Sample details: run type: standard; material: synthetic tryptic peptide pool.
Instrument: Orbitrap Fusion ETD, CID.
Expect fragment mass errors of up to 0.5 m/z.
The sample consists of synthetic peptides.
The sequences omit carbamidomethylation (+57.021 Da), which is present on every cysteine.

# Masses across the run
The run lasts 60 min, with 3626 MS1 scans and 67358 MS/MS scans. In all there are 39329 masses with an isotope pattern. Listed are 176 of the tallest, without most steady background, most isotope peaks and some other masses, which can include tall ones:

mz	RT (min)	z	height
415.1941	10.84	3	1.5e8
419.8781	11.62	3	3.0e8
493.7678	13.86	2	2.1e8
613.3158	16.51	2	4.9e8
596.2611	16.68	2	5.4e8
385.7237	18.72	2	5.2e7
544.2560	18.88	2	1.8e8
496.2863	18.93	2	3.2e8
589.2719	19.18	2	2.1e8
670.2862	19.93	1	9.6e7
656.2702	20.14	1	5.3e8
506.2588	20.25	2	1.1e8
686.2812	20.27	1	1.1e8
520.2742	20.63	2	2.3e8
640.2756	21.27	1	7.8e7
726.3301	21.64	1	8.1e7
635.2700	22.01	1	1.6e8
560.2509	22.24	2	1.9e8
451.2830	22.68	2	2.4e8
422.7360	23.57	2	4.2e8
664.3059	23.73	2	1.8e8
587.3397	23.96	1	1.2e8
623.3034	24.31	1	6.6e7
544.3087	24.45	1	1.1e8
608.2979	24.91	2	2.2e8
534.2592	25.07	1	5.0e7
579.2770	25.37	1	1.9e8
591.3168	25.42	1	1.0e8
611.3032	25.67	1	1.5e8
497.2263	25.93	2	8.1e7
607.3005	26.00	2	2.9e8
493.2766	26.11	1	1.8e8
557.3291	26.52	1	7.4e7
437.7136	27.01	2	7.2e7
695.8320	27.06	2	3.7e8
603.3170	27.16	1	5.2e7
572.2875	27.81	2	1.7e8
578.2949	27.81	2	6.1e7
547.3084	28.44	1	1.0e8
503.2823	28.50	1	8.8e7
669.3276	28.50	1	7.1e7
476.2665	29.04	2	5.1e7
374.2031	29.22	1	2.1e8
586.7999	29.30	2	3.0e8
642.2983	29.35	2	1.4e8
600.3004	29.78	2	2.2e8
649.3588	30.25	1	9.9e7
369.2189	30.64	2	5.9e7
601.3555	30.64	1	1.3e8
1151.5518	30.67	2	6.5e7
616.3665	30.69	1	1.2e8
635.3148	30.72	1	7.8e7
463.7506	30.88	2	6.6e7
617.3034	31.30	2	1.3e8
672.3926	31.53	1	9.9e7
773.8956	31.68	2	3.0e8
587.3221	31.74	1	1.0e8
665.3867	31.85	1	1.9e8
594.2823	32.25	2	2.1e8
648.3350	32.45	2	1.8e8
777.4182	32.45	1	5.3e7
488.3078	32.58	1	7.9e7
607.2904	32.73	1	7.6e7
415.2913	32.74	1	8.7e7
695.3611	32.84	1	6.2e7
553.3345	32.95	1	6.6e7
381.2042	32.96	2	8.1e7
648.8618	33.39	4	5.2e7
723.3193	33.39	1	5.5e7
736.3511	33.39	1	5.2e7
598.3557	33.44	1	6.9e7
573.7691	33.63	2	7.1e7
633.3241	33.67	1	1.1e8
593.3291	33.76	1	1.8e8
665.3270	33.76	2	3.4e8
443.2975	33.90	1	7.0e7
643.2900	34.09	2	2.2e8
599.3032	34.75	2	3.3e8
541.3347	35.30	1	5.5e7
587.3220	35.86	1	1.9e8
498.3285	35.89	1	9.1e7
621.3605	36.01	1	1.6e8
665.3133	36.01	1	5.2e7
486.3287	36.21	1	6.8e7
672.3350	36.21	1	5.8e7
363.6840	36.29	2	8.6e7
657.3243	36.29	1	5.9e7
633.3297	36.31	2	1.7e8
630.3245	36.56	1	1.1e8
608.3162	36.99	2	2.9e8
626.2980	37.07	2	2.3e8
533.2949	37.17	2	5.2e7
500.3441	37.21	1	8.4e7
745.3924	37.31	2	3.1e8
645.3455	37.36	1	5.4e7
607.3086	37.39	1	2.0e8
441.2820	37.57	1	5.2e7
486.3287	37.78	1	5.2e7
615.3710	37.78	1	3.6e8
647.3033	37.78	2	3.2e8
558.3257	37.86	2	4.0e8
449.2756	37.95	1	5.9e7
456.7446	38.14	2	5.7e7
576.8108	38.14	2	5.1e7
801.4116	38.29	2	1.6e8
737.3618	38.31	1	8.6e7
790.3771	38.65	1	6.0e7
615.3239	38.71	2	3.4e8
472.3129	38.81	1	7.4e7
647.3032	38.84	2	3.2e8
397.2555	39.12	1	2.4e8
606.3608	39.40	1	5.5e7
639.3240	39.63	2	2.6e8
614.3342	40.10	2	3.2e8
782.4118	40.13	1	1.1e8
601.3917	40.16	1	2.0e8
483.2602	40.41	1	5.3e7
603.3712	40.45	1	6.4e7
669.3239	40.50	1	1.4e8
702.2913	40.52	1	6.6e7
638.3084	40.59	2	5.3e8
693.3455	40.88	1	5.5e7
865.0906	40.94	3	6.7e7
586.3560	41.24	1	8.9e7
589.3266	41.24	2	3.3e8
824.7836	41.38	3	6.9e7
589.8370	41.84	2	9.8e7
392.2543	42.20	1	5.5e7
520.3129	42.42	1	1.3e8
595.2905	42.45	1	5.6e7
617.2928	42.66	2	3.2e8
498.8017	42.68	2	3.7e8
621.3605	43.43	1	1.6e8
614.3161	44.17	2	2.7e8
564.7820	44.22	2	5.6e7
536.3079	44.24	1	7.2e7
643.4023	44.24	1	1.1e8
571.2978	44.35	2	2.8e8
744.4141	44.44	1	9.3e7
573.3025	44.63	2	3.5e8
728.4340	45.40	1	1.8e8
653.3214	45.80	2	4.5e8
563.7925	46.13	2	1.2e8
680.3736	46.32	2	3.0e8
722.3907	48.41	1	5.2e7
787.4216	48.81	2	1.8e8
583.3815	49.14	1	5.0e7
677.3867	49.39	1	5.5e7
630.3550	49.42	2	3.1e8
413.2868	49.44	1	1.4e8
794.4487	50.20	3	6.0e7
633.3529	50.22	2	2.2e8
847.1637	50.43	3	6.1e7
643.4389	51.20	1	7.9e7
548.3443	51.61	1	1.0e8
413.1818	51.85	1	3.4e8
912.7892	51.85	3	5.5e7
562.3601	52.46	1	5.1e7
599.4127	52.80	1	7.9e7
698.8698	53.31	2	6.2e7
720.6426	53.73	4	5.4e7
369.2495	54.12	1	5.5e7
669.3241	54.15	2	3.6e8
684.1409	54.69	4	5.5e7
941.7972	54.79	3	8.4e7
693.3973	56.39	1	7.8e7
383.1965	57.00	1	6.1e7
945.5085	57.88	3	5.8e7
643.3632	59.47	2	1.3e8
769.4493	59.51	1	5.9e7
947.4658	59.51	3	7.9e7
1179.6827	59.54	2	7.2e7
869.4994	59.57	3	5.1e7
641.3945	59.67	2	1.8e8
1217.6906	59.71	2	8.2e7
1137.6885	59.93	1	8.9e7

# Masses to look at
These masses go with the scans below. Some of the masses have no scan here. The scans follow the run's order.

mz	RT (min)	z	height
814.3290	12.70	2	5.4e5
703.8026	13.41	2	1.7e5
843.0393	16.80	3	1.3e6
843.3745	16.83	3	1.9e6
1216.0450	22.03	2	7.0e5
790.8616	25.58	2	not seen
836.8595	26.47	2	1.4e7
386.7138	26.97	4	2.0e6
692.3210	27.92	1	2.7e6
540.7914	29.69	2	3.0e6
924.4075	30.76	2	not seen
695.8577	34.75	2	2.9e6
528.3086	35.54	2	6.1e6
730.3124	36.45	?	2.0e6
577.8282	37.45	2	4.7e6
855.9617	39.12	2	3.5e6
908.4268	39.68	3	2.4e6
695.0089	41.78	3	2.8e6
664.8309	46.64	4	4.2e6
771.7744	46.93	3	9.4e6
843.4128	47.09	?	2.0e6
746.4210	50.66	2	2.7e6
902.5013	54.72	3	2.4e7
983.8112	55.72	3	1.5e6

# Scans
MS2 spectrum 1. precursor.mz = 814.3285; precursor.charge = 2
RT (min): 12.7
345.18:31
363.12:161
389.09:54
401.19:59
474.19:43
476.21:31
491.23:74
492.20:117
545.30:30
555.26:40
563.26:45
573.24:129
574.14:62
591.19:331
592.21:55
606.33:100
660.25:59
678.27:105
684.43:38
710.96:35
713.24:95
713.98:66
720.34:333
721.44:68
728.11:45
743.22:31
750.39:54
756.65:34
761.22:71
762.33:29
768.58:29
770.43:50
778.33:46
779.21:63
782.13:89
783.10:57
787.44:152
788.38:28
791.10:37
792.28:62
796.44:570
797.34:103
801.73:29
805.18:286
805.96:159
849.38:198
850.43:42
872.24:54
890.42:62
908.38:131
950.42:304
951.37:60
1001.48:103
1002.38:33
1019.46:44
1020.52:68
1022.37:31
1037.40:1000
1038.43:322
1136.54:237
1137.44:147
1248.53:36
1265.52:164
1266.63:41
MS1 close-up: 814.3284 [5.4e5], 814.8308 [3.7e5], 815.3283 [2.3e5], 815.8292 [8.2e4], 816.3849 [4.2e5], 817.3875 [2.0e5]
Explained peaks: {"y4": 491.23, "y5 +D": 606.33, "y6 +N": 720.34, "y7 +E": 849.38, "y8 +T": 950.42, "y9 +S": 1037.40, "y10 +V": 1136.54, "y12++ +CE": 713.24, "b4": 492.20, "b5 +V": 591.19, "b6 +S": 678.27, "b7 +T": 779.21, "b8 +E": 908.38, "b9 +N": 1022.37, "b10 +D": 1137.44, "y9-H2O": 1019.46, "y9-NH3": 1020.52, "b5-H2O": 573.24, "b6-H2O": 660.25, "b7-H2O": 761.22, "b8-H2O": 890.42, "a5": 563.26, "b3 or y3": 363.12, "b11 or y11": 1265.52, "precursor-H2O++": 805.18, "b5-H2O isotope": 574.14, "b5 isotope": 592.21, "y6 isotope": 721.44, "b7-H2O isotope": 762.33, "y7 isotope": 850.43, "y8 isotope": 951.37, "y9 isotope": 1038.43}
Best candidate: DSCEVSTENDQSTR
Estimated probability: 99%
Lower-ranked matches: none close

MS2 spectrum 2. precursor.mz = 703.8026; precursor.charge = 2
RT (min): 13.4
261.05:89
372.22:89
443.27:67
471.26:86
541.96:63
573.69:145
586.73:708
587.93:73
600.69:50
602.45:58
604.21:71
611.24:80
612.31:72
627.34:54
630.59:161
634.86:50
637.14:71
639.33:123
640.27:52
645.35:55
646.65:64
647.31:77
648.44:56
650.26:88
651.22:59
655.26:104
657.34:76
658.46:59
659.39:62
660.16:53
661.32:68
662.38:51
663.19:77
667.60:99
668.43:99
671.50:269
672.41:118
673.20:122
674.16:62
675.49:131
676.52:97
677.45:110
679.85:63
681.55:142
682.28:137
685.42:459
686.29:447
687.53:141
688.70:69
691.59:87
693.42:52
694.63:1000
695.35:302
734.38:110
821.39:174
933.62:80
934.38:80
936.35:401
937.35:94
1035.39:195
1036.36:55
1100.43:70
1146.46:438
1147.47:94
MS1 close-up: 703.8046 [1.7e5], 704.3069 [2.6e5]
Explained peaks: {"y5": 637.14, "y6 +P": 734.38, "y7 +S": 821.39, "y8 +D": 936.35, "y9 +V": 1035.39, "y10++ +H": 586.73, "b3 +FSH": 372.22, "b4 +V": 471.26, "b6 +DS": 673.20, "b10": 1100.43, "b6-H2O": 655.26, "a4": 443.27, "a6": 645.35, "precursor-H2O++": 694.63, "b6 isotope": 674.16, "y8 isotope": 937.35, "y9 isotope": 1036.36}
Best candidate: FSHVDSPNSECK
Estimated probability: 99%
Lower-ranked matches: none close

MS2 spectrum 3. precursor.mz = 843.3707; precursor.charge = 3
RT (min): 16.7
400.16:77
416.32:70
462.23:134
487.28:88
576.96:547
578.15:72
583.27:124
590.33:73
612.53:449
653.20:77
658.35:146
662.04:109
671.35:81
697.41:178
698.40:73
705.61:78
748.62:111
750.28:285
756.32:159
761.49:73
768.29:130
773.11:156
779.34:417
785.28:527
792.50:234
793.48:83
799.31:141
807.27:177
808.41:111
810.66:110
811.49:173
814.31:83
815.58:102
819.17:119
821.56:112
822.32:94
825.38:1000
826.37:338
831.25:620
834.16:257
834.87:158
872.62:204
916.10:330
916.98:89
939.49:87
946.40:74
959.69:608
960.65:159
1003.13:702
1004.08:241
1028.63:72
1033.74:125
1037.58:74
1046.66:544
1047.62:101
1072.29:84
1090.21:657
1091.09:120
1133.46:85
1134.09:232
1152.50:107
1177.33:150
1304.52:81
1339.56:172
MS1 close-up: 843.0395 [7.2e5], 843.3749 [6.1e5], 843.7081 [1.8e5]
Explained peaks: {"y4": 462.23, "y5 +Q": 590.33, "y10": 1152.50, "y10++": 576.96, "y11++ +A": 612.53, "y12++ +V": 662.04, "y13++ +S": 705.61, "y15++ +SS": 792.50, "y16++ +C": 872.62, "y17++ +S": 916.10, "y18++ +S": 959.69, "y19++ +S": 1003.13, "y20++ +S": 1046.66, "y21++ +S": 1090.21, "y22++ +S": 1133.46, "y23++ +S": 1177.33, "y23+++": 785.28, "y24+++ +S": 814.31, "b8": 697.41, "b14": 1304.52, "b21++": 1033.74, "y22+++ or a9": 756.32, "b8 isotope": 698.40}
Best candidate: SSSSSSSSSCSSSVAPSQHLQPM(+15.99)AK as its M+1 isotope
Estimated probability: 85%
Lower-ranked matches: none close

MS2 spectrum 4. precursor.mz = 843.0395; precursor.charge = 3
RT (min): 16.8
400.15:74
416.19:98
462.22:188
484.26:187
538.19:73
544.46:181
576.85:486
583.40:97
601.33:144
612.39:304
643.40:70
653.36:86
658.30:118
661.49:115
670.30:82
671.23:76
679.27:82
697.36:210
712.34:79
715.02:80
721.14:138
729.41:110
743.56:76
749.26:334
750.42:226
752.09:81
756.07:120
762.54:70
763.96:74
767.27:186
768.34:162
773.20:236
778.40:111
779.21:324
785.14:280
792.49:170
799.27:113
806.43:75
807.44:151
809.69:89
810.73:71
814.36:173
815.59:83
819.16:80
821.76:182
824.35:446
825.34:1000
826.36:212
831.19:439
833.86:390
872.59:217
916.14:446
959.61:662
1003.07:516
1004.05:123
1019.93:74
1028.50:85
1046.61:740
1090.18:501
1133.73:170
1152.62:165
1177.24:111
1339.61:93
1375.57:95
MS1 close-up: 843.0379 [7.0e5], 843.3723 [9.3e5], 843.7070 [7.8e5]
Explained peaks: {"y4": 462.22, "y10": 1152.62, "y10++": 576.85, "y11++ +A": 612.39, "y14++ +SSV": 749.26, "y15++ +S": 792.49, "y16++ +C": 872.59, "y17++ +S": 916.14, "y18++ +S": 959.61, "y19++ +S": 1003.07, "y20++ +S": 1046.61, "y21++ +S": 1090.18, "y22++ +S": 1133.73, "y23++ +S": 1177.24, "y23+++": 785.14, "y24+++ +S": 814.36, "b8": 697.36, "b15": 1375.57, "b8-H2O or b15-H2O++": 679.27}
Best candidate: SSSSSSSSSCSSSVAPSQHLQPM(+15.99)AK
Estimated probability: 99%
Lower-ranked matches: none close

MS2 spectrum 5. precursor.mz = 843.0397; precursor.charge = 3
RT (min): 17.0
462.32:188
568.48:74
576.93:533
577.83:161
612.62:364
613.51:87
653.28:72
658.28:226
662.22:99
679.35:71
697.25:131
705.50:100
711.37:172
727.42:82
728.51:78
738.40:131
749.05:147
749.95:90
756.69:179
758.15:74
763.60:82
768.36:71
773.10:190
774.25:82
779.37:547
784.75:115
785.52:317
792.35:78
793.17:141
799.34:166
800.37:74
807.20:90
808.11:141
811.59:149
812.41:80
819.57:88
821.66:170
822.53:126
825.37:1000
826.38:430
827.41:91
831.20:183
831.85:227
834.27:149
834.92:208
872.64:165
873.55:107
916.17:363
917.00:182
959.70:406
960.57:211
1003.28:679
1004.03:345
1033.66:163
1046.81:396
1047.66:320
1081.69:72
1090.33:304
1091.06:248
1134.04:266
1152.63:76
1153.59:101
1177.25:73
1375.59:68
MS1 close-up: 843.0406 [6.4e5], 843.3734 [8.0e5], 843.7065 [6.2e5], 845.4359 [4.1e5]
Same precursor as scan 4 and at about the same time. Shared peaks include that scan's y15++, y16++, y17++, y18++, y19++, y20++, y21++ and y23++.
Explained peaks: {"y4": 462.32, "y10": 1152.63, "y10++": 576.93, "y11++ +A": 612.62, "y12++ +V": 662.22, "y13++ +S": 705.50, "y14++ +S": 749.05, "y15++ +S": 792.35, "y16++ +C": 872.64, "y17++ +S": 916.17, "y18++ +S": 959.70, "y19++ +S": 1003.28, "y20++ +S": 1046.81, "y21++ +S": 1090.33, "y23++ +SS": 1177.25, "b8": 697.25, "b15": 1375.59, "b21++": 1033.66}
Best candidate: SSSSSSSSSCSSSVAPSQHLQPM(+15.99)AK
Estimated probability: 99%
Lower-ranked matches: none close

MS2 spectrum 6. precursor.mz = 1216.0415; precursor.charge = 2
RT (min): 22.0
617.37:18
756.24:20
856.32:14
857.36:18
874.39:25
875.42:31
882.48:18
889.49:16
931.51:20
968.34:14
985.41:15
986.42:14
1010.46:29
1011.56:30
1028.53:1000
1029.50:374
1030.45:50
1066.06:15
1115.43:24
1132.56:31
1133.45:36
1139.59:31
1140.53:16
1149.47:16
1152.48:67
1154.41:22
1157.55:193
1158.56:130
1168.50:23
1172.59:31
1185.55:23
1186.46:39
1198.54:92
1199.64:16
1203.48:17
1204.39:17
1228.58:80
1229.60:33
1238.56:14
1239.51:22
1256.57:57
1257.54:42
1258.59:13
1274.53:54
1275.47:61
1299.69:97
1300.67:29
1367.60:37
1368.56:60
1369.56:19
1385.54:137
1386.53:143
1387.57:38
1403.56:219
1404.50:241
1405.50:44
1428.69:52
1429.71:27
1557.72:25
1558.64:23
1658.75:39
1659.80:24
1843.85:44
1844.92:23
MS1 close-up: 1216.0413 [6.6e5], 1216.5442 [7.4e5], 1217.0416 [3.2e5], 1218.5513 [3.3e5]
Explained peaks: {"y5": 617.37, "y8 +GEQ": 931.51, "y9 +P": 1028.53, "y10 +E": 1157.55, "y11 +A": 1228.58, "y12 +A": 1299.69, "y13 +E": 1428.69, "y15 +TE": 1658.75, "y17 +GQ": 1843.85, "b11": 1132.56, "b12 +A": 1203.48, "b13 +A": 1274.53, "b14 +E": 1403.56, "y9-H2O": 1010.46, "y9-NH3": 1011.56, "y10-H2O": 1139.59, "b8-NH3": 756.24, "b10-H2O": 985.41, "b11-NH3": 1115.43, "b12-H2O": 1185.55, "b12-NH3": 1186.46, "b13-H2O": 1256.57, "b14-H2O": 1385.54, "b14-NH3": 1386.53, "y9 isotope": 1029.50, "y11 isotope": 1229.60, "y12 isotope": 1300.67, "b14-NH3 isotope": 1387.57, "b14 isotope": 1404.50, "y13 isotope": 1429.71, "y15 isotope": 1659.80, "y17 isotope": 1844.92}
Best candidate: DGQTADGQTEEAAEPGEQLQTQK
Estimated probability: 99%
Lower-ranked matches: none close

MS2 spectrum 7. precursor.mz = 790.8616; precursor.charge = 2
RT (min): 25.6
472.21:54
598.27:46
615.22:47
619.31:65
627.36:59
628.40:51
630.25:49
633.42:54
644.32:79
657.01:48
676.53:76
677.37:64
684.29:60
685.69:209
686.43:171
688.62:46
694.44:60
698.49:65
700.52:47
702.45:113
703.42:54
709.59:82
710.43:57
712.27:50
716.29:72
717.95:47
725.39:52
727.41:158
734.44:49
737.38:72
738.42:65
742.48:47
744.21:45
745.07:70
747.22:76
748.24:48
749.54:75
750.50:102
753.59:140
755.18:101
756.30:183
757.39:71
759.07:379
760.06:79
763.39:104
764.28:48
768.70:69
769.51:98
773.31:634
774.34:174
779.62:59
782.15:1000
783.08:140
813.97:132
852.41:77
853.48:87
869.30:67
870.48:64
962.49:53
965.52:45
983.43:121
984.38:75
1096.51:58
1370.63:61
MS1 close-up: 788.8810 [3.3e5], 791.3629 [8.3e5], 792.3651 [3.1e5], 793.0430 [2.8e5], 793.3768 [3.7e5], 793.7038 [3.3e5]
Explained peaks: {"y5": 472.21, "y6 +M(+15.99)": 619.31, "y7 +H": 756.30, "y8 +I": 869.30, "y9 +N": 983.43, "y10 +L": 1096.51, "y13++ +SAY": 709.59, "b5": 598.27, "b6 +N": 712.27, "b8 +IH": 962.49, "b13++": 753.59, "y9-H2O": 965.52, "b6-H2O": 694.44, "a6": 684.29, "precursor-H2O++": 782.15, "y7 isotope": 757.39, "y9 isotope": 984.38}
Best candidate: YSAYLNIHM(+15.99)GTHTG
Estimated probability: 99%
Lower-ranked matches: none close

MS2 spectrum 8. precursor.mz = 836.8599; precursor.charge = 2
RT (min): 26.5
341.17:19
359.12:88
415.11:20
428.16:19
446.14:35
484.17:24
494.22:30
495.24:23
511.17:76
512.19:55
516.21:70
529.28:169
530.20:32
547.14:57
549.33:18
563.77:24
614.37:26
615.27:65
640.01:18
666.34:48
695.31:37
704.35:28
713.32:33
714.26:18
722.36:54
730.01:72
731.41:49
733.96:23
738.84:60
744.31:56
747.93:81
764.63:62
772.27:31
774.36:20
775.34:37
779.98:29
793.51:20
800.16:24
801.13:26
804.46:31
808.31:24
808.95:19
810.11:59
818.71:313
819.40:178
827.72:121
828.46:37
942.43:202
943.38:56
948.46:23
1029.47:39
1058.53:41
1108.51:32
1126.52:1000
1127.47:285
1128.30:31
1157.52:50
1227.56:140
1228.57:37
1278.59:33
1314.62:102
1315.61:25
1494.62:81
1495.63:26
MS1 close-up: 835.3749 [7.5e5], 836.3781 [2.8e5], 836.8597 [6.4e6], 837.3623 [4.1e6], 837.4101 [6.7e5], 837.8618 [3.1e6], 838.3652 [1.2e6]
Explained peaks: {"y4": 516.21, "y5 +V": 615.27, "y6 +E": 744.31, "y8 +PT": 942.43, "y9 +S": 1029.47, "y10 +P": 1126.52, "y10++": 563.77, "y11 +T": 1227.56, "y11++": 614.37, "y12 +S": 1314.62, "y13++ +E": 722.36, "y14++ +D": 779.98, "b3 +NDE": 359.12, "b4 +S": 446.14, "b5 +T": 547.14, "b7 +PS": 731.41, "b10 +PTE": 1058.53, "b11 +V": 1157.52, "b14 +HSL": 1494.62, "b14++": 747.93, "y10-H2O": 1108.51, "b3-H2O": 341.17, "b4-H2O": 428.16, "b5-H2O": 529.28, "b7-H2O": 713.32, "precursor-H2O++": 827.72, "y8 isotope": 943.38, "y10 isotope": 1127.47, "y11 isotope": 1228.57, "y12 isotope": 1315.61, "b14 isotope": 1495.63}
Best candidate: NDESTPSPTEVHSLC
Estimated probability: 99%
Lower-ranked matches: none close

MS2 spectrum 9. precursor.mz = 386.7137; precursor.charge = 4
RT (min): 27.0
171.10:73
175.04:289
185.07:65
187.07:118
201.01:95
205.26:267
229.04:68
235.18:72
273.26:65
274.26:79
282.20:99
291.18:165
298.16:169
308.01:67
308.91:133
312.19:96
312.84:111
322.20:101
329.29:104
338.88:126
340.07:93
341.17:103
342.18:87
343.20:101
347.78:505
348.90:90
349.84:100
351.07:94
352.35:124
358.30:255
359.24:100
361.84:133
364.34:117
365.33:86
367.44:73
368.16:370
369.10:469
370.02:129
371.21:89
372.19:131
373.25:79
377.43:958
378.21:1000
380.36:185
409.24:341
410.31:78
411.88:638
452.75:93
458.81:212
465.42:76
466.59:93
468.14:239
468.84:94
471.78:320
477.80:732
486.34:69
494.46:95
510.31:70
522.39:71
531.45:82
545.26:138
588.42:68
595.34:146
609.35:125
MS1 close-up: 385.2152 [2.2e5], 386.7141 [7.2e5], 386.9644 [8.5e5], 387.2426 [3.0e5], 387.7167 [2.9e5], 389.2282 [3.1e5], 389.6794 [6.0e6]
Explained peaks: {"y1 +R": 175.04, "y2 +H": 312.19, "y3 +P": 409.24, "y5 +GE": 595.34, "y6++ +V": 347.78, "y8++ +GA": 411.88, "y14+++": 477.80, "b2 +LG": 171.10, "b6": 609.35, "b7++ +L": 361.84, "y3 isotope": 410.31}
Best candidate: LGSHTLLGAVGEPHR
Estimated probability: 99%
Lower-ranked matches: none close

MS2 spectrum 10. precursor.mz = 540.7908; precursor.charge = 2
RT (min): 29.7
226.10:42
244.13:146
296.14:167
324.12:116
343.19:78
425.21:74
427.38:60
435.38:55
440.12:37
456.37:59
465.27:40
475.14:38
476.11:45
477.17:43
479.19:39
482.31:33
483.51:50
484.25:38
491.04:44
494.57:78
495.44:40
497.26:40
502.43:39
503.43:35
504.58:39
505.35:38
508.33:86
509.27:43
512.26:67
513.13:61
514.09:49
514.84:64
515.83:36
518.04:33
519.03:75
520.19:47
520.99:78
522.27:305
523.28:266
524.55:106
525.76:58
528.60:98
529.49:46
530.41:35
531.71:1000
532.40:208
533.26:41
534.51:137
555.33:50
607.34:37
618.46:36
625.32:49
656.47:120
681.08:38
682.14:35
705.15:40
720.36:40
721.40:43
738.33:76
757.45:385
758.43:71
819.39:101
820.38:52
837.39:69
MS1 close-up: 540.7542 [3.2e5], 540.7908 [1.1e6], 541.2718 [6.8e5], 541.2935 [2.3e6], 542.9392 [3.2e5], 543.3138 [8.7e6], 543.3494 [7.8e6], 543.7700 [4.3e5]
Explained peaks: {"y2 +PK": 244.13, "y3 +V": 343.19, "y4 +I": 456.37, "y5 +V": 555.33, "y6 +T": 656.47, "y7 +T": 757.45, "b2 +CY": 324.12, "b3 +T": 425.21, "b5 +TV": 625.32, "b6 +I": 738.33, "b7 +V": 837.39, "y2-H2O": 226.10, "b6-H2O": 720.36, "b7-H2O": 819.39, "a2": 296.14, "precursor-H2O++": 531.71, "y7 isotope": 758.43, "b7-H2O isotope": 820.38}
Best candidate: CYTTVIVPK
Estimated probability: 99%
Lower-ranked matches: none close

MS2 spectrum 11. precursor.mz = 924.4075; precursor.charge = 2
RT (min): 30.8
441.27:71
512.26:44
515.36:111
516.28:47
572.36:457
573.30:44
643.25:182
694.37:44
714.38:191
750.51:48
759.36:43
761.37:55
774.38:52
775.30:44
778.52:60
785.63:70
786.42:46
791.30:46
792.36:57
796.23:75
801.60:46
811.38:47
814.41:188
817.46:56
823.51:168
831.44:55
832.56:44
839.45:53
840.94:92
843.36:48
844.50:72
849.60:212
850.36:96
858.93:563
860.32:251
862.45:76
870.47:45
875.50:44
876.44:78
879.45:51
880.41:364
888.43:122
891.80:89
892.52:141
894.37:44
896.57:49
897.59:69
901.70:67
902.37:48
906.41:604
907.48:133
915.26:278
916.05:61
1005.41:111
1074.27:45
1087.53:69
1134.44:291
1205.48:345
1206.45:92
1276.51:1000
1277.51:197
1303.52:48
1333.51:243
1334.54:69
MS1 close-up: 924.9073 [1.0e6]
Explained peaks: {"y5": 515.36, "y6 +G": 572.36, "y7 +A": 643.25, "y8 +A": 714.38, "y9 +E": 843.36, "y11 +DE": 1087.53, "y13 +SE": 1303.52, "b6": 761.37, "b7 +D": 876.44, "b8 +E": 1005.41, "b9 +E": 1134.44, "b10 +A": 1205.48, "b11 +A": 1276.51, "b12 +G": 1333.51, "b15++ +PSQ": 823.51, "b16++ +A": 858.93, "b3-NH3": 441.27, "precursor-H2O++": 915.26, "y5 isotope": 516.28, "y6 isotope": 573.30, "b10 isotope": 1206.45, "b11 isotope": 1277.51, "b12 isotope": 1334.54}
Best candidate: DRWSSEDEEAAGPSQAL
Estimated probability: 99%
Lower-ranked matches: none close

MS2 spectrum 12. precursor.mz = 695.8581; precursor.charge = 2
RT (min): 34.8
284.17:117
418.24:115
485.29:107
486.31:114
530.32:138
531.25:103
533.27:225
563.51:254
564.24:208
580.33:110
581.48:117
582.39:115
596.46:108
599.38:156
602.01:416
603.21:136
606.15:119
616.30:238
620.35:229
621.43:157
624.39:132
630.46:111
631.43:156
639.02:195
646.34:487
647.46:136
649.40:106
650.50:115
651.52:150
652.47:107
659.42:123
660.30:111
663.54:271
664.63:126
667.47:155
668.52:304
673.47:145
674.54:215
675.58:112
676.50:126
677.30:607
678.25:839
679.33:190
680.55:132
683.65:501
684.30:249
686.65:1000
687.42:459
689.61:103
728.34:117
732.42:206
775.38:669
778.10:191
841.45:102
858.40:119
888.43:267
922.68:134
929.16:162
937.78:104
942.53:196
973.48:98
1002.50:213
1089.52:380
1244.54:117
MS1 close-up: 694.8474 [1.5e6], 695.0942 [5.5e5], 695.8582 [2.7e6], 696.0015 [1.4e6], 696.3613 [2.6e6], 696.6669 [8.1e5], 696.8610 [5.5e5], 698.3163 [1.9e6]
Explained peaks: {"y4": 418.24, "y5 +D": 533.27, "y6 +L": 646.34, "y7 +E": 775.38, "y8 +L": 888.43, "y9 +N": 1002.50, "y10 +S": 1089.52, "y11++ +L": 602.01, "b6": 616.30, "b8 +EL": 858.40, "b9 +D": 973.48, "b12 +AAE": 1244.54, "b3-H2O": 284.17, "b5-H2O": 485.29, "b5-NH3": 486.31, "b6-NH3": 599.38, "b7-NH3": 728.34, "b8-NH3": 841.45, "precursor-H2O++": 686.65, "y6 isotope": 647.46}
Best candidate: STLSNLELDAAEK
Estimated probability: 99%
Lower-ranked matches: none close

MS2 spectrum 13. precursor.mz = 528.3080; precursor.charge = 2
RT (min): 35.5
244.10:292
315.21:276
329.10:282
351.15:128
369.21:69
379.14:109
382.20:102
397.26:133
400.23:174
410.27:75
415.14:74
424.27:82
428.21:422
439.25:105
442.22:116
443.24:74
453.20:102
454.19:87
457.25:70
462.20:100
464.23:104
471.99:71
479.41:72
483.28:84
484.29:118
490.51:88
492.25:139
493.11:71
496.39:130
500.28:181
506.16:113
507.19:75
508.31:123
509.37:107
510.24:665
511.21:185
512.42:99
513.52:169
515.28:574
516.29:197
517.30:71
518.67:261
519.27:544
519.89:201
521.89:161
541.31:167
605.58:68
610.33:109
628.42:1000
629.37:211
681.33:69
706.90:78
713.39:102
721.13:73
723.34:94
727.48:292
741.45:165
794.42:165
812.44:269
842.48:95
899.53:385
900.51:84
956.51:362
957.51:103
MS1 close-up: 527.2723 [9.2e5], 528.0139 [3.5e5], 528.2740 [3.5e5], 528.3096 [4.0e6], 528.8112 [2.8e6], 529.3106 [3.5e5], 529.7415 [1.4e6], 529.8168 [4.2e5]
Explained peaks: {"y2 +PK": 244.10, "y3 +A": 315.21, "y5 +SL": 515.28, "y6 +L": 628.42, "y7 +V": 727.48, "y8 +D": 842.48, "y9 +G": 899.53, "y10 +G": 956.51, "b4": 329.10, "b6 +VL": 541.31, "b8 +SL": 741.45, "b9 +A": 812.44, "b7-H2O": 610.33, "b8-H2O": 723.34, "b9-H2O": 794.42, "a5": 400.23, "b5 or y4": 428.21, "precursor-H2O++": 519.27, "y5 isotope": 516.29, "y6 isotope": 629.37, "y9 isotope": 900.51, "y10 isotope": 957.51}
Best candidate: VGGDVLSLAPK
Estimated probability: 99%
Lower-ranked matches: none close

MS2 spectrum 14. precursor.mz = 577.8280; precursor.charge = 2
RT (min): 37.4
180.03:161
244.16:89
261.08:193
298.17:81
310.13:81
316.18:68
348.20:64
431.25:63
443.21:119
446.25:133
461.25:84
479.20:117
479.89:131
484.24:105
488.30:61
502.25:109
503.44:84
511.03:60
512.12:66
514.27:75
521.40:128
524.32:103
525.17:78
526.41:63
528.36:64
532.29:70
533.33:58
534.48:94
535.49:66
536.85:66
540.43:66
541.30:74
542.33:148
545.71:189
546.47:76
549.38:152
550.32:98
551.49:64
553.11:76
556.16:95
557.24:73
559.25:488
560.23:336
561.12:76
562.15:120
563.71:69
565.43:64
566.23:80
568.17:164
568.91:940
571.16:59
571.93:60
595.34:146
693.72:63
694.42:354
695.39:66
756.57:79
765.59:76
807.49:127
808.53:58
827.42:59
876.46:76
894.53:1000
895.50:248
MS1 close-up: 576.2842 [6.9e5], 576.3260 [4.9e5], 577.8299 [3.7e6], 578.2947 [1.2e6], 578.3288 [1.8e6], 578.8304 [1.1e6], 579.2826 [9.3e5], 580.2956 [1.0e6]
Explained peaks: {"y2 +YK": 310.13, "y4 +TI": 524.32, "y5 +A": 595.34, "y5++": 298.17, "y6 +V": 694.42, "y7 +I": 807.49, "y8 +S": 894.53, "y9++ +M(+15.99)": 521.40, "b2 +LM(+15.99)": 261.08, "b3 +S": 348.20, "b4 +I": 461.25, "y8-H2O": 876.46, "b4-H2O": 443.21, "b5-H2O": 542.33, "b8-H2O": 827.42, "a5": 532.29, "precursor-H2O++": 568.91, "y6 isotope": 695.39, "y7 isotope": 808.53, "y8 isotope": 895.50}
Best candidate: LM(+15.99)SIVATIYK
Estimated probability: 99%
Lower-ranked matches: none close

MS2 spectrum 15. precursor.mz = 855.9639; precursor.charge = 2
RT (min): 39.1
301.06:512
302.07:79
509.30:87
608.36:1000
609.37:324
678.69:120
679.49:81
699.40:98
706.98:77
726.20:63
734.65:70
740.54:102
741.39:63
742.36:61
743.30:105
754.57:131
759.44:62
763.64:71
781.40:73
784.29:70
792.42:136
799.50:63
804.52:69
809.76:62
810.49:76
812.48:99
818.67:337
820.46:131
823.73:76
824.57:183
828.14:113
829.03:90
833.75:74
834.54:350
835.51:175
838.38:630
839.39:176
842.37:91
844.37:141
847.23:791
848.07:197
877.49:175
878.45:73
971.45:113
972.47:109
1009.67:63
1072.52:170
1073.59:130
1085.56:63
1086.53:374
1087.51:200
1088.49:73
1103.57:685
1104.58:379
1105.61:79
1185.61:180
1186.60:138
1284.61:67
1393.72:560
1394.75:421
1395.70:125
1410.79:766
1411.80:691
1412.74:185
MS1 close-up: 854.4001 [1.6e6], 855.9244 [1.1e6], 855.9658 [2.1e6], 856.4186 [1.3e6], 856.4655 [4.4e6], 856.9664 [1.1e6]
Explained peaks: {"y3 +PQG": 301.06, "y6 +PPL": 608.36, "y8 +PE": 834.54, "y9 +H": 971.45, "y10 +T": 1072.52, "y11 +L": 1185.61, "y12 +V": 1284.61, "y13 +Q": 1412.74, "y13++": 706.98, "y14++ +L": 763.64, "y15++ +G": 792.42, "b7": 740.54, "b8 +H": 877.49, "b10 +PE": 1103.57, "b13 +PPL": 1410.79, "b15++ +PQ": 818.67, "b5-NH3": 509.30, "b10-H2O": 1085.56, "b10-NH3": 1086.53, "b13-NH3": 1393.72, "b14++ or y14-H2O++": 754.57, "precursor-H2O++": 847.23, "y6 isotope": 609.37, "b7 isotope": 741.39, "y8 isotope": 835.51, "b8 isotope": 878.45, "y10 isotope": 1073.59, "b10-NH3 isotope": 1087.51, "b10 isotope": 1104.58, "y11 isotope": 1186.60, "b13-NH3 isotope": 1394.75, "b13 isotope": 1411.80}
Best candidate: QGLQVLTHPEPPLPQG
Estimated probability: 99%
Lower-ranked matches: none close

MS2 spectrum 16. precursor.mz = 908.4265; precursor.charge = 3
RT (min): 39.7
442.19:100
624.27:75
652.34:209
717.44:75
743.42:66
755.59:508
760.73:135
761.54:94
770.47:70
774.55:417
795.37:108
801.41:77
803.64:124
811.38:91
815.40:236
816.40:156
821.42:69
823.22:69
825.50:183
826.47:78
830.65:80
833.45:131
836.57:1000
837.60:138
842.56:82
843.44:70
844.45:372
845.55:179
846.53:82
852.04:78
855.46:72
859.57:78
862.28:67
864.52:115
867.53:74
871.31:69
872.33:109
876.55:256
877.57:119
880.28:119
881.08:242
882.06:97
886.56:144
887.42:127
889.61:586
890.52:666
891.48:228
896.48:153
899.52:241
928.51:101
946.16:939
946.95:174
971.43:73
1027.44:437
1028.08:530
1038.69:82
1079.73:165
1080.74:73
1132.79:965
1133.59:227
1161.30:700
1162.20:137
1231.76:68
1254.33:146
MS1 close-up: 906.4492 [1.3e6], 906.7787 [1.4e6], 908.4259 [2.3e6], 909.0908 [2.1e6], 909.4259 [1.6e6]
Explained peaks: {"y10++": 624.27, "y13++ +SGE": 760.73, "y14++ +E": 825.50, "y15++ +Q": 889.61, "y16++ +I": 946.16, "y17++ +Y": 1027.44, "y19++ +PL": 1132.79, "y19+++": 755.59, "y20++ +G": 1161.30, "y20+++": 774.55, "y21++ +W": 1254.33, "y21+++": 836.57, "b7": 833.45, "b14++": 803.64, "b15++ +Q": 867.53, "y7-NH3": 844.45, "b4-H2O": 442.19, "b6-H2O": 652.34, "b7-H2O": 815.40, "b8-H2O": 928.51, "b7-H2O isotope": 816.40, "y7-NH3 isotope": 845.55}
Best candidate: ESWGPLYIQESGEEQEFAQDPRK
Estimated probability: 90%
Lower-ranked matches: none close

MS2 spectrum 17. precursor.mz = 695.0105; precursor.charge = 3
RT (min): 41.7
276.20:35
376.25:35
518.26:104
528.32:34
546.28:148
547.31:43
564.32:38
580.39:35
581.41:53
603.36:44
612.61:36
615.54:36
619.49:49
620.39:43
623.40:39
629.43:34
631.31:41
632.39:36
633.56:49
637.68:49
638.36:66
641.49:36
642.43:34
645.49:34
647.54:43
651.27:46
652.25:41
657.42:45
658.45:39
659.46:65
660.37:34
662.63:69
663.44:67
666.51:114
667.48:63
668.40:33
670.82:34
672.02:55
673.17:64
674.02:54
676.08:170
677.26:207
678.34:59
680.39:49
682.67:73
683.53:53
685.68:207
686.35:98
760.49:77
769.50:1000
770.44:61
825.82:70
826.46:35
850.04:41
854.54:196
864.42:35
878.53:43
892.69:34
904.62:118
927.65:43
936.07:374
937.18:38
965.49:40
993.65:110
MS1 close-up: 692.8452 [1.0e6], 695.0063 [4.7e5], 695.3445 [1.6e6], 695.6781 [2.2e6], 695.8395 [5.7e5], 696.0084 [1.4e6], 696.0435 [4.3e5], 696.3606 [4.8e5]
Explained peaks: {"y2 +EK": 276.20, "y7": 878.53, "y8 +S": 965.49, "y10++ +GH": 580.39, "y14++": 769.50, "y16++ +GL": 854.54, "y17++ +Y": 936.07, "y18++ +D": 993.65, "b3 +PDY": 376.25, "b5 +GL": 546.28, "b17++": 904.62, "a5": 518.26, "b5 isotope": 547.31}
Best candidate: PDYGLPPLAGHSLSWTDEK
Estimated probability: 99%
Lower-ranked matches: none close

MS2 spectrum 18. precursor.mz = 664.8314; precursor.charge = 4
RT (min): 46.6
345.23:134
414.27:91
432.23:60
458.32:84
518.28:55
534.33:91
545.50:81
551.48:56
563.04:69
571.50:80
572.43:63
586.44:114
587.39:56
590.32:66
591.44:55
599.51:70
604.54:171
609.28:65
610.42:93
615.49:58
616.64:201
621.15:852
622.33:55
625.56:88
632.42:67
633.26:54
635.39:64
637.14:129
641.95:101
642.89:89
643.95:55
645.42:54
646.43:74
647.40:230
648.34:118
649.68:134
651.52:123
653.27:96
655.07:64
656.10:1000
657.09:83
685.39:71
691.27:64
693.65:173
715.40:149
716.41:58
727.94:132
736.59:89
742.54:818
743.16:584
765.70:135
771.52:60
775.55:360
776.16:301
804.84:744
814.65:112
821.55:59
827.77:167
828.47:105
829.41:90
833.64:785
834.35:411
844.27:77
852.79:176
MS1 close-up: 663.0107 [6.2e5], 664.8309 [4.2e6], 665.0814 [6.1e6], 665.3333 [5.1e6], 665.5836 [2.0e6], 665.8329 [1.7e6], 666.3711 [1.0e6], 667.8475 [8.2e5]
Explained peaks: {"y3 +GLR": 345.23, "y4 +L": 458.32, "y5 +Q": 586.44, "y6 +E": 715.40, "y7 +L": 828.47, "y14++": 775.55, "y18+++": 693.65, "y19+++ +F": 742.54, "y21+++ +SV": 804.84, "y22+++ +S": 833.64, "b5": 432.23, "b5-H2O": 414.27, "y5 isotope": 587.39, "y6 isotope": 716.41}
Best candidate: TGSSVFDYIHPGDHSEVLEQLGLR
Estimated probability: 99%
Lower-ranked matches: none close

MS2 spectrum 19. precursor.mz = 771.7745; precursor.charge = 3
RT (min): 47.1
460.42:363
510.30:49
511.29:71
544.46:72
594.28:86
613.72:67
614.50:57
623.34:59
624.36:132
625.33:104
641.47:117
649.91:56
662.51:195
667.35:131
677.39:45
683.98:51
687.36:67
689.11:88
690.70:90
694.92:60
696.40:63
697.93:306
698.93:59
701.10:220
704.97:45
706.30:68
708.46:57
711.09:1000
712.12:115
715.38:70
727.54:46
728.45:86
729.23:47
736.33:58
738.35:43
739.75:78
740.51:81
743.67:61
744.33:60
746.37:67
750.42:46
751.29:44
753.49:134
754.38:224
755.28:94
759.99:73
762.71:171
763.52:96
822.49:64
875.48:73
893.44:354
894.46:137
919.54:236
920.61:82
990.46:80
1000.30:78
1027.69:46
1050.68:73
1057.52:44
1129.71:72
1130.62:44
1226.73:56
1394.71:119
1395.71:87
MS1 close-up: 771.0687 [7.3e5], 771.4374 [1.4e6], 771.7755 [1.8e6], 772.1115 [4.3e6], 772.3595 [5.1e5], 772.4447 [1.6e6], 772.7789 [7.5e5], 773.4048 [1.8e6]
Explained peaks: {"y8": 822.49, "y9 +P": 919.54, "y9++": 460.42, "y11 +PL": 1129.71, "y12 +P": 1226.73, "y13++ +P": 662.51, "y14++ +P": 711.09, "b7": 677.39, "b9 +SE": 893.44, "b10 +P": 990.46, "b11++ +P": 544.46, "b13++ +PP": 641.47, "b14 +L": 1394.71, "b14++": 697.93, "y6-H2O": 594.28, "y7-NH3": 708.46, "b9-H2O": 875.48, "b14-H2O++": 689.11, "b9 isotope": 894.46, "y9 isotope": 920.61, "y11 isotope": 1130.62, "b14 isotope": 1395.71}
Best candidate: IHGLQGASEPPPPLPPLAGVLPR
Estimated probability: 90%
Lower-ranked matches: none close

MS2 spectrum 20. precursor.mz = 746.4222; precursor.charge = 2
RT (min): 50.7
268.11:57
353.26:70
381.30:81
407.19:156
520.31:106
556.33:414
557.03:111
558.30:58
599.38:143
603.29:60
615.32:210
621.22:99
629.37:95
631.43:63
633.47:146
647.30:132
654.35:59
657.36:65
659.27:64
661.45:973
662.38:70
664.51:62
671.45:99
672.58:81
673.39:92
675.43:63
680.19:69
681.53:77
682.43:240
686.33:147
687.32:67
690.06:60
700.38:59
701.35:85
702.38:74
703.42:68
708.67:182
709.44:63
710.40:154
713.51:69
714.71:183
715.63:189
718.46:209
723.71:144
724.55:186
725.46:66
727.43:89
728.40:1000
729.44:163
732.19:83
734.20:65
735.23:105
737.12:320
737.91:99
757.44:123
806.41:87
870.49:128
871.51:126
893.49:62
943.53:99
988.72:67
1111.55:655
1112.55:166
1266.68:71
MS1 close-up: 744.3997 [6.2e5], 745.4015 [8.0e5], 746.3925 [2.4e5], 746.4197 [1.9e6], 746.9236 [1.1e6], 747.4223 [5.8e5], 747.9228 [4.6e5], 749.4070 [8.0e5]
Explained peaks: {"y5": 599.38, "y6 +S": 686.33, "y7 +A": 757.44, "y8 +W": 943.53, "y10 +PA": 1111.55, "y10++": 556.33, "y12++ +PL": 661.45, "b3 +GLP": 268.11, "b4 +L": 381.30, "b7 +PAW": 735.23, "b8 +A": 806.41, "b9 +S": 893.49, "a4": 353.26, "precursor-H2O++": 737.12, "y6 isotope": 687.32, "y10 isotope": 1112.55}
Best candidate: GLPLPAWASPDVLR
Estimated probability: 99%
Lower-ranked matches: none close

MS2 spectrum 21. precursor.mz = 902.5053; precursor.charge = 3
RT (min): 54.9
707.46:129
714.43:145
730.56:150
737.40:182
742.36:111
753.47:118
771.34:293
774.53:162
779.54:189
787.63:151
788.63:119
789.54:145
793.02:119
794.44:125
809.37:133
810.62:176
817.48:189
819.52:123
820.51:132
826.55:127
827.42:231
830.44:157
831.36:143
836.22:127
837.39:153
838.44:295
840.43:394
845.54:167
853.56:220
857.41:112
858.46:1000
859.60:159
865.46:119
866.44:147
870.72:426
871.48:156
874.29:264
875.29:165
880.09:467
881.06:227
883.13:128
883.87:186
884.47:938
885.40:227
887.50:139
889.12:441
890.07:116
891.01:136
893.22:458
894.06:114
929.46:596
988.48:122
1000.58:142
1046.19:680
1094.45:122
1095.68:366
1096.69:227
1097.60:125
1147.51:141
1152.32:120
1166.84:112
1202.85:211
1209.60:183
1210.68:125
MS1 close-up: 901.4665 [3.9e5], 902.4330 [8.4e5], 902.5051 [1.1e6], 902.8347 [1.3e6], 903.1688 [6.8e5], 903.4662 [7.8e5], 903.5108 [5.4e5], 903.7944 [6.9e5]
Explained peaks: {"y8": 929.46, "y9 +A": 1000.58, "y10 +F": 1147.51, "y16++": 884.47, "y19++ +PLL": 1046.19, "y20++ +V": 1095.68, "y21++ +L": 1152.32, "y22++ +T": 1202.85, "b14++": 730.56, "b16++ +VF": 853.56, "b17++ +A": 889.12, "b22++": 1166.84, "b17-H2O++": 880.09}
Best candidate: STLTLVPLLGVHEVVFAPVTEEQAR
Estimated probability: 99%
Lower-ranked matches: none close

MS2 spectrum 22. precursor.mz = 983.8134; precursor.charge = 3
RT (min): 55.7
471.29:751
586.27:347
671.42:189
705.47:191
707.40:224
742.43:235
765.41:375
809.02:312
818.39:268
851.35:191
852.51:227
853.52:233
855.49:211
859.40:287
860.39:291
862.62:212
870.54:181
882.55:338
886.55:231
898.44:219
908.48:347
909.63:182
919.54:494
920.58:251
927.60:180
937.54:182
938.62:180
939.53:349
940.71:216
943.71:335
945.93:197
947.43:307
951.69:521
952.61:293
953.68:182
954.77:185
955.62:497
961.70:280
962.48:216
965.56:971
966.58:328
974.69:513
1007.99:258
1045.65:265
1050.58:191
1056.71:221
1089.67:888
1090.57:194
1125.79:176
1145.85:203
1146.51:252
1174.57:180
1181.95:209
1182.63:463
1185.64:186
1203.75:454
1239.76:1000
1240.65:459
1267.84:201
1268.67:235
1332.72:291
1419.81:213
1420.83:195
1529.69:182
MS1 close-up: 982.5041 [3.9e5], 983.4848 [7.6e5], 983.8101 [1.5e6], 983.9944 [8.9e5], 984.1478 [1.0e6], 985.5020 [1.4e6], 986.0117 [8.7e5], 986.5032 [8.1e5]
Explained peaks: {"y4": 471.29, "y5 +D": 586.27, "y7 +CL": 859.40, "y9 +WE": 1174.57, "y12 +PEE": 1529.69, "y12++": 765.41, "y13++ +S": 809.02, "y14++ +F": 882.55, "y19++": 1146.51, "b10": 1056.71, "b11 +E": 1185.64, "b12 +F": 1332.72, "b13 +S": 1419.81, "b18++": 1045.65, "b19++ +C": 1125.79, "b20++ +L": 1181.95, "b21++ +D": 1239.76, "b8-NH3": 855.49, "b13 isotope": 1420.83}
Best candidate: GLLAFRDVALEFSPEEWECLDPAQR as its M+1 isotope
Estimated probability: 90%
Lower-ranked matches: none close

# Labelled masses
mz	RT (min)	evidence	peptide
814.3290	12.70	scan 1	DSCEVSTENDQSTR
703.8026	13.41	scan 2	FSHVDSPNSECK
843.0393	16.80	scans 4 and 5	SSSSSSSSSCSSSVAPSQHLQPM(+15.99)AK
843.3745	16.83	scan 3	SSSSSSSSSCSSSVAPSQHLQPM(+15.99)AK as its M+1 isotope
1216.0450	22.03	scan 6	DGQTADGQTEEAAEPGEQLQTQK
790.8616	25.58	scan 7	YSAYLNIHM(+15.99)GTHTG
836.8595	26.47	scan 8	NDESTPSPTEVHSLC
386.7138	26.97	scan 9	LGSHTLLGAVGEPHR
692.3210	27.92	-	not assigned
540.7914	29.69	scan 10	CYTTVIVPK
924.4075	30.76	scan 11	DRWSSEDEEAAGPSQAL
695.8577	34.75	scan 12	STLSNLELDAAEK
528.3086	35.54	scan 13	VGGDVLSLAPK
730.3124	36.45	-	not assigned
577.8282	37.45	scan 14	LM(+15.99)SIVATIYK
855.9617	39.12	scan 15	QGLQVLTHPEPPLPQG
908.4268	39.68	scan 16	ESWGPLYIQESGEEQEFAQDPRK
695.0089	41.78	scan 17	PDYGLPPLAGHSLSWTDEK
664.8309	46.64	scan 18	TGSSVFDYIHPGDHSEVLEQLGLR
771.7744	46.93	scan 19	IHGLQGASEPPPPLPPLAGVLPR
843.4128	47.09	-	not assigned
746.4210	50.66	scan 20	GLPLPAWASPDVLR
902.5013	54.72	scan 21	STLTLVPLLGVHEVVFAPVTEEQAR
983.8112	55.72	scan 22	GLLAFRDVALEFSPEEWECLDPAQR as its M+1 isotope